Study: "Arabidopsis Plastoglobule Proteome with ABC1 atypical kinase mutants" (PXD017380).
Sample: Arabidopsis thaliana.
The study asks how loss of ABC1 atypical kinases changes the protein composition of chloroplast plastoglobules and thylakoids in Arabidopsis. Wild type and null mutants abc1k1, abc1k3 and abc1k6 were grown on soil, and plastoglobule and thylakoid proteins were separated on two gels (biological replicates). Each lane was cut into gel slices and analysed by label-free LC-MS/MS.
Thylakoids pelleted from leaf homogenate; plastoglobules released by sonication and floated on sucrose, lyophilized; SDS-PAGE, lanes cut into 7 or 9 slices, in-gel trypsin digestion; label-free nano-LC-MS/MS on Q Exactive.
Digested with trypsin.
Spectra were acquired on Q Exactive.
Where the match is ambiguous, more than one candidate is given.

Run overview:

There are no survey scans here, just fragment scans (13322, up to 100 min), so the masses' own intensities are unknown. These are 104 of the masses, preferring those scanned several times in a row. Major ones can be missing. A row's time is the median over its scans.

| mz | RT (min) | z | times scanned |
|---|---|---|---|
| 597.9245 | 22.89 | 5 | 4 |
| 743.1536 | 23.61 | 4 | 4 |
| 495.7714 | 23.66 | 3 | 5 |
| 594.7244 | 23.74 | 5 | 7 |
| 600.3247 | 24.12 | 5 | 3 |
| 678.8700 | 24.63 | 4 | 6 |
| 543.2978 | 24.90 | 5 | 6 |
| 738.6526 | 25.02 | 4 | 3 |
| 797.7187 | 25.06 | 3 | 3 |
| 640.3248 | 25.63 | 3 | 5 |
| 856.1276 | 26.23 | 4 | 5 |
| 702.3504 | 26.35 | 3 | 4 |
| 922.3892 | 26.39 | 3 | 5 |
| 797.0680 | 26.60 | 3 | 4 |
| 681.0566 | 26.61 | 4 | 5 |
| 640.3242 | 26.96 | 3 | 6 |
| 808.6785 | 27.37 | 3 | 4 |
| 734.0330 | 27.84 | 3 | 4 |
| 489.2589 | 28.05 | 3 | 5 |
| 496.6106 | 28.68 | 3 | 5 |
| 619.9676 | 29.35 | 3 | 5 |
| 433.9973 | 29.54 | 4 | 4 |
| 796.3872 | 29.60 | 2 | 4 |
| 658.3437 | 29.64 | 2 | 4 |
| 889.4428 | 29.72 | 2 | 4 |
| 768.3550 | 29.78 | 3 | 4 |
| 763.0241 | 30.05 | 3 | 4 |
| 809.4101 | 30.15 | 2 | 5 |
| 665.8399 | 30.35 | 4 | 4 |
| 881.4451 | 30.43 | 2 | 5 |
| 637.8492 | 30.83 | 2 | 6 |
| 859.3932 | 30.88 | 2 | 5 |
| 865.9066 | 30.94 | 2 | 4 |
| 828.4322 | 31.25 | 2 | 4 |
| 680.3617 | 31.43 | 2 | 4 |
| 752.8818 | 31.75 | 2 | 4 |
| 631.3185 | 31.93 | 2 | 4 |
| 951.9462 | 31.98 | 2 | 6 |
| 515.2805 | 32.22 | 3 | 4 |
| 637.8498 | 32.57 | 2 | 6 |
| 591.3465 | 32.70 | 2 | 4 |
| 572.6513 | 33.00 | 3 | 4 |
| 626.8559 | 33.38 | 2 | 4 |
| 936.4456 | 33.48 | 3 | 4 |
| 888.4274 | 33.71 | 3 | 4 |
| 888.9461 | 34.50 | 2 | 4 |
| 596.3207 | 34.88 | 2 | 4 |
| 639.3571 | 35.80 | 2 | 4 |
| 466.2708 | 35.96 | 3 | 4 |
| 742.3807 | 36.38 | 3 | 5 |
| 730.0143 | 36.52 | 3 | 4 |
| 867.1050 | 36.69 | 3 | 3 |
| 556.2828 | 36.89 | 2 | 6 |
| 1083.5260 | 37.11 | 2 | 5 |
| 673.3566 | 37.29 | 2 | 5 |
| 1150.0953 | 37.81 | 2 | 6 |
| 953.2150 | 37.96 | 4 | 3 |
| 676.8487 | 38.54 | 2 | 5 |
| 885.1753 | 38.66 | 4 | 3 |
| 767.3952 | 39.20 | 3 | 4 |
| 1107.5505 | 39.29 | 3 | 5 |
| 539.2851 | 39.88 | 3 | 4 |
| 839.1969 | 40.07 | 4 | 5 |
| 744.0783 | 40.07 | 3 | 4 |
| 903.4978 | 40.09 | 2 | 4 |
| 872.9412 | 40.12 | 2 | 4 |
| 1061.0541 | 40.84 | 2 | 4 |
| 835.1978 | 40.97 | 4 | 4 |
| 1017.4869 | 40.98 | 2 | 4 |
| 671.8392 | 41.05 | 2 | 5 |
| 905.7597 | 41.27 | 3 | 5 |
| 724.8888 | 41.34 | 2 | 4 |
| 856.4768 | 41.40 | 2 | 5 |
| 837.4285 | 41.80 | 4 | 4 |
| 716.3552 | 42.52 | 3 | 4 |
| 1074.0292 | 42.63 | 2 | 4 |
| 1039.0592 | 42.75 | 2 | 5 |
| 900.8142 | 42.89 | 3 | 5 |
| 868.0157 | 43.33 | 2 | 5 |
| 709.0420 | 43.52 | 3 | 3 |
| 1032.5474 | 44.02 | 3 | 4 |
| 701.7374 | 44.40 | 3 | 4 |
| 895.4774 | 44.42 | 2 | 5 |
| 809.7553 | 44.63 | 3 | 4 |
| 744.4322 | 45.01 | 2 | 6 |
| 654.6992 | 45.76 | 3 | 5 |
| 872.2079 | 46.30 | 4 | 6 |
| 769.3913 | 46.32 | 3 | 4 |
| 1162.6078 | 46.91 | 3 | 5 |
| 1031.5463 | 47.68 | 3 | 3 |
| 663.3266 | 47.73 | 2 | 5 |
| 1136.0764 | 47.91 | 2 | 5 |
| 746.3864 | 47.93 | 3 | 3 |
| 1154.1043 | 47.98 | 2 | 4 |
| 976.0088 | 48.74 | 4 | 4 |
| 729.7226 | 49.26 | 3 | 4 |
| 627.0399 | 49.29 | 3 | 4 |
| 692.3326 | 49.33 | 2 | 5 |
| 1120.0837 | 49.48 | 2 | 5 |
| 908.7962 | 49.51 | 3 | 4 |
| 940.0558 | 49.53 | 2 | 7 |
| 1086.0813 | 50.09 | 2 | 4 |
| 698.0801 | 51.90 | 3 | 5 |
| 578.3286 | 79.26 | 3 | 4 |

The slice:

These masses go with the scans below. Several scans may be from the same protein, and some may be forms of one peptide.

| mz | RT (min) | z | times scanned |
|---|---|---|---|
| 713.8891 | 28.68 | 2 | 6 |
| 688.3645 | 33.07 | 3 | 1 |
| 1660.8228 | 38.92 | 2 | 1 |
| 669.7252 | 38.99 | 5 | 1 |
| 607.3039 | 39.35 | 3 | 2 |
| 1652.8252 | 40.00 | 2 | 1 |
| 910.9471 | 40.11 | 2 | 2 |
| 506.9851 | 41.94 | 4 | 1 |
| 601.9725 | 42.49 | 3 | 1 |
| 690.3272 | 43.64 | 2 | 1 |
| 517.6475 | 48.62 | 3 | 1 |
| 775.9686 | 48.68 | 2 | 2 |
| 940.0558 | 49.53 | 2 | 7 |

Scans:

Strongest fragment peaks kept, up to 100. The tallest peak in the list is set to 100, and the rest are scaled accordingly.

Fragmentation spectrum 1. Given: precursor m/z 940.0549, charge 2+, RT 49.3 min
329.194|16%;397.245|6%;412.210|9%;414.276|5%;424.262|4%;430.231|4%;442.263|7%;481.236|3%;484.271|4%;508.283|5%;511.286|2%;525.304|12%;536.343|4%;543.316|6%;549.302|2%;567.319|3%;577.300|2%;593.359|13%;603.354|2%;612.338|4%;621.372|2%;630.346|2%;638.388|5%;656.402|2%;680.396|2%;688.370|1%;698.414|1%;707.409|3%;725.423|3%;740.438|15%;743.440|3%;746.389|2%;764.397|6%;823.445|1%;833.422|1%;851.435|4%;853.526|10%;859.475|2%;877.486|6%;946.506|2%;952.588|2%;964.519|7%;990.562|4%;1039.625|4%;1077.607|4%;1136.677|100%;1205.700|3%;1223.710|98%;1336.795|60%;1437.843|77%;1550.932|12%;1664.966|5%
Best match: ITNLTLSPSVIFGYLLK
Estimated confidence: 99%
Assignments: y4+ (536.343), y6+ (740.438), y7+ (853.526), y8+ (952.588), y9+ (1039.625), y10+ (1136.677), y11+ (1223.710), y12+ (1336.795), y13+ (1437.843), y14+ (1550.932), y15+ (1664.966), b4+ (442.263), b5+ (543.316), b6+ (656.402), b7+ (743.440), y11-H2O+ (1205.700), y11-H2O++ (603.354), b4-H2O+ (424.262), b5-H2O+ (525.304), b6-H2O+ (638.388), b7-H2O+ (725.423), a4+ (414.276), PSVI internal (397.245), TNLT internal (430.231)

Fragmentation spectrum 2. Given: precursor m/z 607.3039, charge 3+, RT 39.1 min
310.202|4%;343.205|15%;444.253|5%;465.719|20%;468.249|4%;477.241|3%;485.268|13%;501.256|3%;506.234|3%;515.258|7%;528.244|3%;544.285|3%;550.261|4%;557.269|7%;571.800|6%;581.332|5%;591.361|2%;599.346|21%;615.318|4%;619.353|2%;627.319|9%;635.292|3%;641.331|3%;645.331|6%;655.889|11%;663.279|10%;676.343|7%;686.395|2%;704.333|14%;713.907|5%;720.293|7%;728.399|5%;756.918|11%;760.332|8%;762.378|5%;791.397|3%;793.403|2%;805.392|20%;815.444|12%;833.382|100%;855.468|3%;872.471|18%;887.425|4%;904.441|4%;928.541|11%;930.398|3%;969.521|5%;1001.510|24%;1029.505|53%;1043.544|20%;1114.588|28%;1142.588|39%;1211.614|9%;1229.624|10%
Best match: GIDRDFEPVLSM[Oxidation]TPLN
Estimated confidence: 99%
Assignments: y4+ (444.253), y7+ (791.397), b5+ (557.269), b6+ (704.333), b7+ (833.382), b8++ (465.719), b9+ (1029.505), b9++ (515.258), b10+ (1142.588), b10++ (571.800), b11+ (1229.624), b11++ (615.318), y8-H2O+ (872.471), y9-H2O+ (969.521), b11-H2O+ (1211.614), a6+ (676.343), a7+ (805.392), a9+ (1001.510), a10+ (1114.588), PVLSM[Oxidation] internal (544.285), PVLSM[Oxidation]T internal (645.331)

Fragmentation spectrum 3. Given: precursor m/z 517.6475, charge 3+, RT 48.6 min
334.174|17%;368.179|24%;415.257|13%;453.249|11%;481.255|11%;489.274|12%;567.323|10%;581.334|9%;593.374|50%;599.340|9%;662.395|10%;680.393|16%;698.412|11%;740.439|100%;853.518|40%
Relative to scan 1, the neutral mass is about 328.17 Da lighter. The peaks in common include that scan's y6+ and y7+. Moved by the same mass: scan 1's b7+ to 415.257 (b4+ here).
Best match: LTLSPSVIFGYLLK
Estimated confidence: 90%
Assignments: y5+ (593.374), y6+ (740.439), y7+ (853.518), b4+ (415.257), b6+ (599.340), b7+ (698.412), b6-H2O+ (581.334), b7-H2O+ (680.393)

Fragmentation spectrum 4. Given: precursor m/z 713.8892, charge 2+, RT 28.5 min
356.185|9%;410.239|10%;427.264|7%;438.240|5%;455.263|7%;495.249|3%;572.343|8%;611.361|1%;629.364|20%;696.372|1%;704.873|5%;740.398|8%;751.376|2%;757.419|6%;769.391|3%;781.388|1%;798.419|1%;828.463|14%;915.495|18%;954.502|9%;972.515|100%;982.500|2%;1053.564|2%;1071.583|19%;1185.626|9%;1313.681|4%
Best match: LGANVGSAQGPTGLGK
Estimated confidence: 99%
Assignments: y6+ (572.343), y7+ (629.364), y8+ (757.419), y9+ (828.463), y10+ (915.495), y11+ (972.515), y12+ (1071.583), y13+ (1185.626), y15+ (1313.681), b5+ (455.263), b9+ (798.419), y7-H2O+ (611.361), y8-NH3+ (740.398), y11-H2O+ (954.502), y12-H2O+ (1053.564), b5-NH3+ (438.240), b9-NH3+ (781.388)

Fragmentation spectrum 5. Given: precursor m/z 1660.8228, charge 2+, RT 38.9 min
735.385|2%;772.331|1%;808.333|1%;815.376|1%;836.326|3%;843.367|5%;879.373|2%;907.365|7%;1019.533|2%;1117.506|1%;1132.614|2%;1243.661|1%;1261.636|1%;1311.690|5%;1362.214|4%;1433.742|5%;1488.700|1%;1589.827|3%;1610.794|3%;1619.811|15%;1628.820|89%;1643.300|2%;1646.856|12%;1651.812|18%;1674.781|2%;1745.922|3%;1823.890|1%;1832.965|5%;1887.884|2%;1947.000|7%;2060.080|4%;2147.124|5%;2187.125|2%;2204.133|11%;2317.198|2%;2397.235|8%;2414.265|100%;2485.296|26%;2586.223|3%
Best match: SAEYM[Oxidation]THAPLGSLNSVGGVATEINAVNYVSPR
Estimated confidence: 99%
Assignments: y6+ (735.385), y9+ (1019.533), y10+ (1132.614), y11+ (1261.636), y13+ (1433.742), y15+ (1589.827), y16+ (1646.856), y17+ (1745.922), y18+ (1832.965), y19+ (1947.000), y20+ (2060.080), y21+ (2147.124), y22+ (2204.133), y23+ (2317.198), y24+ (2414.265), y25+ (2485.296), y26++ (1311.690), y27++ (1362.214), b7+ (836.326), b8+ (907.365), b10+ (1117.506), b14+ (1488.700), b16+ (1674.781), b19+ (1887.884), b26+ (2586.223), y11-H2O+ (1243.661), y16-H2O+ (1628.820), y22-NH3+ (2187.125), y24-NH3+ (2397.235), b7-CH4SO+ (772.331), b8-CH4SO+ (843.367), b16-CH4SO+ (1610.794), b19-CH4SO+ (1823.890), a7+ (808.333), a8+ (879.373), p-H2O++ (1651.812)

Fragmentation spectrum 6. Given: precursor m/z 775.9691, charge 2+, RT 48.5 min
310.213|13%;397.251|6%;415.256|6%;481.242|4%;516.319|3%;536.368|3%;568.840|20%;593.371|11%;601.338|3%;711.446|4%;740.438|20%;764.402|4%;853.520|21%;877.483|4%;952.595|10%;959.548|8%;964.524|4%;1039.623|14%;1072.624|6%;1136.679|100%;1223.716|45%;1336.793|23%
Same neutral mass as scan 3, at another charge and at about the same time. Recurring here: that scan's b4+, y5+, y6+ and y7+.
Best match: LTLSPSVIFGYLLK
Estimated confidence: 99%
Assignments: y5+ (593.371), y6+ (740.438), y7+ (853.520), y8+ (952.595), y9+ (1039.623), y10+ (1136.679), y10++ (568.840), y11+ (1223.716), y12+ (1336.793), b4+ (415.256), b3-H2O+ (310.213), b4-H2O+ (397.251), PSVIFG internal (601.338)

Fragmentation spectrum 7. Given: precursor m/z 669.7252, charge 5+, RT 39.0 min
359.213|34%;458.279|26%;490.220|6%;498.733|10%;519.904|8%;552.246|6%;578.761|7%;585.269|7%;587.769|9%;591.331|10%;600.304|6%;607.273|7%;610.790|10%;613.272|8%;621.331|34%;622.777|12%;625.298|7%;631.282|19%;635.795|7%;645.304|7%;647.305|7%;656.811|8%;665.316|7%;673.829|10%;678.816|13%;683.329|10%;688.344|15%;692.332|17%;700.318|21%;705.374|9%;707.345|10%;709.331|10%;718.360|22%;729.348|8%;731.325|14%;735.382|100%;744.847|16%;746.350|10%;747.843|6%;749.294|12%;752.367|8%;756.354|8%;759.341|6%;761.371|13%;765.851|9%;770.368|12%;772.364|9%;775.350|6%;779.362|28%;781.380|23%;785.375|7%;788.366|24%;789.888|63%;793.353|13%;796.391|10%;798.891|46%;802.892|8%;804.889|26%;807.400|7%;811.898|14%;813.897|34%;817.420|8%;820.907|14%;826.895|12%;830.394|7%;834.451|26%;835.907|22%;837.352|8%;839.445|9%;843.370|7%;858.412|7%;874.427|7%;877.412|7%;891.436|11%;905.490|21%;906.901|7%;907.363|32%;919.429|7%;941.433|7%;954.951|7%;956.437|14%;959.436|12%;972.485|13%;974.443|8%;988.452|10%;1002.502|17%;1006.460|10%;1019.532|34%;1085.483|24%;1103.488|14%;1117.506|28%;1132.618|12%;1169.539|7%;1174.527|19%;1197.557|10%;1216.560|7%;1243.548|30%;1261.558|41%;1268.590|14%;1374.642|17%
Best match: no confident match

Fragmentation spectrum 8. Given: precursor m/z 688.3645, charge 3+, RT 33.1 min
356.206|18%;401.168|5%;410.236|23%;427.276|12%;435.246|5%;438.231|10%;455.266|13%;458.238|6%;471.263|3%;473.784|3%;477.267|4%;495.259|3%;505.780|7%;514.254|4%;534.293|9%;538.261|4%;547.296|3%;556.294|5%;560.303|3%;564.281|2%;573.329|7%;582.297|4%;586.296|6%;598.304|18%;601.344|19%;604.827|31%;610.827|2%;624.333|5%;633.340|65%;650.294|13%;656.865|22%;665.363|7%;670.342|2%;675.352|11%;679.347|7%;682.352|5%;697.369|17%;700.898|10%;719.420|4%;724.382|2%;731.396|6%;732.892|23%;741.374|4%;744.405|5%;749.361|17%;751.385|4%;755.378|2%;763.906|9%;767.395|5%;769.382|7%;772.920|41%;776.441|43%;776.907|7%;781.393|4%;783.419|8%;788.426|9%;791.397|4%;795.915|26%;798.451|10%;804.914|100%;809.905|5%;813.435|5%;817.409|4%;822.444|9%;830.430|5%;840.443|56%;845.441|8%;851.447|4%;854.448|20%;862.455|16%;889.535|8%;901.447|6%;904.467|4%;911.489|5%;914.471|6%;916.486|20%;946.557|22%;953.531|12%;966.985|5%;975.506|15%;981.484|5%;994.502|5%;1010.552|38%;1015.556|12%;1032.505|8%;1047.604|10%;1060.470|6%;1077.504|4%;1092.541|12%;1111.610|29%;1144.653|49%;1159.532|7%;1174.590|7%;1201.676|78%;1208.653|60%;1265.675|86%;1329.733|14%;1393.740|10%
Against scan 4, the neutral mass is about 636.31 Da heavier. Recurring here: scan 4's b5+. Moved by the same mass: scan 4's y6+ to 1208.653 (y10+ here), y7+ to 1265.675 (y11+ here), y8+ to 1393.740 (y12+ here).
Best match: LGANVGSAQGPTGLGK[Carbamidomethyl]YLM[Oxidation]R
Estimated confidence: 90%
Assignments: y3+ (435.246), y4+ (598.304), y5+ (783.419), y6+ (840.443), y7+ (953.531), y7++ (477.267), y8+ (1010.552), y8++ (505.780), y9+ (1111.610), y9++ (556.294), y10+ (1208.653), y10++ (604.827), y11+ (1265.675), y11++ (633.340), y12+ (1393.740), y12++ (697.369), y13++ (732.892), y15++ (804.914), y16++ (854.448), y17++ (911.489), y19++ (975.506), b5+ (455.266), b8+ (670.342), y5-CH4SO+ (719.420), y6-CH4SO+ (776.441), y7-CH4SO+ (889.535), y8-CH4SO+ (946.557), y9-CH4SO+ (1047.604), y9-H2O++ (547.296), y10-CH4SO+ (1144.653), y11-CH4SO+ (1201.676), y11-CH4SO++ (601.344), y11-H2O++ (624.333), y12-CH4SO+ (1329.733), y14-H2O++ (767.395), y15-CH4SO++ (772.920), y15-H2O++ (795.915), y16-H2O++ (845.441), y19-NH3++ (966.985), b5-NH3+ (438.231), b6-NH3+ (495.259), b7-NH3+ (582.297), b9-NH3+ (781.393), b13-H2O+ (1092.541), b16-H2O++ (724.382), b18-H2O++ (862.455), p-H2O+++ (682.352)

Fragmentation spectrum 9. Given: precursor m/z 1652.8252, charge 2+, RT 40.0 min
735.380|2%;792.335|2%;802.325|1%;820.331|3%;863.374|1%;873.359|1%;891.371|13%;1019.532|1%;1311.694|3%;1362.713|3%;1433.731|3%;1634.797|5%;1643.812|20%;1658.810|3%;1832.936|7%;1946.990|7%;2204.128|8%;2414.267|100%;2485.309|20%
Compared with scan 5, this peptide measures about 16.00 Da lighter. The peaks in common include scan 5's y9+, y13+, y18+, y19+, y22+, y24+, y25+ and y26++. Moved by the same mass: scan 5's b7+ to 820.331, b8+ to 891.371, b16+ to 1658.810.
Best match: SAEYMTHAPLGSLNSVGGVATEINAVNYVSPR
Estimated confidence: 90%
Assignments: y6+ (735.380), y9+ (1019.532), y12+ (1362.713), y13+ (1433.731), y18+ (1832.936), y19+ (1946.990), y22+ (2204.128), y24+ (2414.267), y25+ (2485.309), y26++ (1311.694), b7+ (820.331), b8+ (891.371), b16+ (1658.810), b7-H2O+ (802.325), b8-H2O+ (873.359), a7+ (792.335), a8+ (863.374), p-H2O++ (1643.812)

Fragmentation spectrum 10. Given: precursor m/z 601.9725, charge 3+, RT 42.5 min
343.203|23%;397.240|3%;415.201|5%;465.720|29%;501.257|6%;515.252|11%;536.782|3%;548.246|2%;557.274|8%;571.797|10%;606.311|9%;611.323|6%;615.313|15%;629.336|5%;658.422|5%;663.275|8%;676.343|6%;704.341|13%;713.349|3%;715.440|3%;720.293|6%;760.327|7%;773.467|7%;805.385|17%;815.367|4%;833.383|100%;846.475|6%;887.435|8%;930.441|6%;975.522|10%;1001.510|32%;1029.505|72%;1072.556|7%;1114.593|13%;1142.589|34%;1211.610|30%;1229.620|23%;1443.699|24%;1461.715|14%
Relative to scan 2, the neutral mass is about 15.99 Da lighter. The peaks in common include scan 2's b7+, b8++, b9+, b9++, b10+, b10++, b11+ and b11++.
Best match: GIDRDFEPVLSMTPLN
Estimated confidence: 99%
Assignments: y3+ (343.203), b5+ (557.274), b6+ (704.341), b7+ (833.383), b8+ (930.441), b8++ (465.720), b9+ (1029.505), b9++ (515.252), b10+ (1142.589), b10++ (571.797), b11+ (1229.620), b11++ (615.313), b13+ (1461.715), b7-H2O+ (815.367), b11-H2O+ (1211.610), b11-H2O++ (606.311), b13-H2O+ (1443.699), a6+ (676.343), a7+ (805.385), a9+ (1001.510), a10+ (1114.593), RDFE internal (548.246), PVLSMT internal (629.336)

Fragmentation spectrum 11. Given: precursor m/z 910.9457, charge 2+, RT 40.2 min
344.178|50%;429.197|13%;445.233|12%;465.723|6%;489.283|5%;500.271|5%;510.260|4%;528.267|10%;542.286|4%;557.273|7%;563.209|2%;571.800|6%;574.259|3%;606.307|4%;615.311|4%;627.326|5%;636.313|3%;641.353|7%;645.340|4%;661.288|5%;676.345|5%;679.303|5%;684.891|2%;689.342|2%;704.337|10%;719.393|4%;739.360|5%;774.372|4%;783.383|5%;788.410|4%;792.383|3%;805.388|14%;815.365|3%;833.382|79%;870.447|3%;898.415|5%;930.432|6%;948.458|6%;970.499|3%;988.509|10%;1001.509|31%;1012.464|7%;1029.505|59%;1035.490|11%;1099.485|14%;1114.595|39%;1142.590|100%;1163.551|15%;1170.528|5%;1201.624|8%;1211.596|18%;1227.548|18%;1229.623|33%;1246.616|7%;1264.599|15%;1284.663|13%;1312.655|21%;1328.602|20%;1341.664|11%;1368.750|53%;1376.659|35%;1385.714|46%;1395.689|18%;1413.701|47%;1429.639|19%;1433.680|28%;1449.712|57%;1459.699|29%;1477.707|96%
Against scan 2, the neutral mass is about 0.99 Da heavier. Recurring here: scan 2's b6+, b7+, b8++, b9+, b10+, b10++, b11+ and b11++. Moved by the same mass: scan 2's y4+ to 445.233, y7+ to 792.383.
Best match: GIDRDFEPVLSM[Oxidation]TPLN[Deamidated]
Estimated confidence: 98%
Assignments: y3+ (344.178), y4+ (445.233), y6+ (679.303), y7+ (792.383), y9+ (988.509), y11+ (1264.599), b5+ (557.273), b6+ (704.337), b7+ (833.382), b8+ (930.432), b8++ (465.723), b9+ (1029.505), b10+ (1142.590), b10++ (571.800), b11+ (1229.623), b11++ (615.311), b12+ (1376.659), b13+ (1477.707), b13++ (739.360), y5-CH4SO+ (528.267), y5-H2O+ (574.259), y6-H2O+ (661.288), y7-H2O+ (774.372), y9-H2O+ (970.499), y11-H2O+ (1246.616), b7-H2O+ (815.365), b9-NH3+ (1012.464), b11-H2O+ (1211.596), b11-H2O++ (606.307), b12-CH4SO+ (1312.655), b13-CH4SO+ (1413.701), b13-H2O+ (1459.699), a6+ (676.345), a7+ (805.388), a9+ (1001.509), a10+ (1114.595), a11+ (1201.624), a13+ (1449.712)

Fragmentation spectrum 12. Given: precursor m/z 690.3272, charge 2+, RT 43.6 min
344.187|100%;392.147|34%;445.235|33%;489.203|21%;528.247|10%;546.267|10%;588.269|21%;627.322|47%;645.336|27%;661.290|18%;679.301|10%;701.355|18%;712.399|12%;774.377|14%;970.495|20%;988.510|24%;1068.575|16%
Relative to scan 11, this peptide measures about 441.24 Da lighter. Shared peaks include that scan's y3+, y4+, y6+ and y9+. Moved by the same mass: that scan's b7+ to 392.147 (b3+ here), b8+ to 489.203 (b4+ here), b9+ to 588.269 (b5+ here), b10+ to 701.355 (b6+ here).
Best match: DFEPVLSM[Oxidation]TPLN[Deamidated]
Estimated confidence: 98%
Assignments: y3+ (344.187), y4+ (445.235), y6+ (679.301), y9+ (988.510), b3+ (392.147), b4+ (489.203), b5+ (588.269), b6+ (701.355), y6-H2O+ (661.290), y7-H2O+ (774.377), y9-H2O+ (970.495), PVLSM[Oxidation]T internal (645.336)

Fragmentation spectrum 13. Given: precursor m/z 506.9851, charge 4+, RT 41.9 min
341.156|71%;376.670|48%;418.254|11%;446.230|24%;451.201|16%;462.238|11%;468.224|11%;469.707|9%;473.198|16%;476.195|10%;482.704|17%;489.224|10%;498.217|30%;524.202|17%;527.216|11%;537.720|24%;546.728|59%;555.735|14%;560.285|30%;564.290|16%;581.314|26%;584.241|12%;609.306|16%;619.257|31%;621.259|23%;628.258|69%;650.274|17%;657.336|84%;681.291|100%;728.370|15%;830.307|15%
Best match: ALYFGGVYDTWAPGGGDVR with an aluminium ion in place of three protons (+23.958 Da) (unlocalised)
Estimated confidence: 40%
Other possibilities: other [60%]
Assignments: y5+ (527.216), y6+ (584.241), y7+ (681.291), y8++ (376.670), y9++ (469.707), y18++++ (489.224), b6+ (609.306), y12-H2O++ (650.274), a6+ (581.314)

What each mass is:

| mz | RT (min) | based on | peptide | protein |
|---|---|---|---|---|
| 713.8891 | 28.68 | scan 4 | LGANVGSAQGPTGLGK | psbC |
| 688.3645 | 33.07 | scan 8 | LGANVGSAQGPTGLGK[Carbamidomethyl]YLM[Oxidation]R | psbC |
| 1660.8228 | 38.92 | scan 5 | SAEYM[Oxidation]THAPLGSLNSVGGVATEINAVNYVSPR | psbC |
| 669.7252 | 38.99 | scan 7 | unassigned | - |
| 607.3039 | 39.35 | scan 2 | GIDRDFEPVLSM[Oxidation]TPLN | psbC |
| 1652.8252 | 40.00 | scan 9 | SAEYMTHAPLGSLNSVGGVATEINAVNYVSPR | psbC |
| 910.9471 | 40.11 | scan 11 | GIDRDFEPVLSM[Oxidation]TPLN[Deamidated] | psbC |
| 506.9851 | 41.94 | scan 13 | ALYFGGVYDTWAPGGGDVR + an aluminium ion in place of three protons (+23.958 Da) (site open) (only a guess) | psbC, if the peptide is right |
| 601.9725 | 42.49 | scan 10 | GIDRDFEPVLSMTPLN | psbC |
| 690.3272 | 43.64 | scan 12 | DFEPVLSM[Oxidation]TPLN[Deamidated] | psbC |
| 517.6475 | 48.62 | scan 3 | LTLSPSVIFGYLLK | psbC |
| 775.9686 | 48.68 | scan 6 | LTLSPSVIFGYLLK | psbC |
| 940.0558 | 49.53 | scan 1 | ITNLTLSPSVIFGYLLK | psbC |

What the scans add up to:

- Scans 1, 2, 3, 4, 5, 6, 8, 9, 10, 11 and 12: 7 peptides of Photosystem II CP43 reaction center protein (psbC, P56778). These scans cover residues 199-215, 324-343, 392-423 and 458-473 of its 473 residues. Scan 13 may belong here too.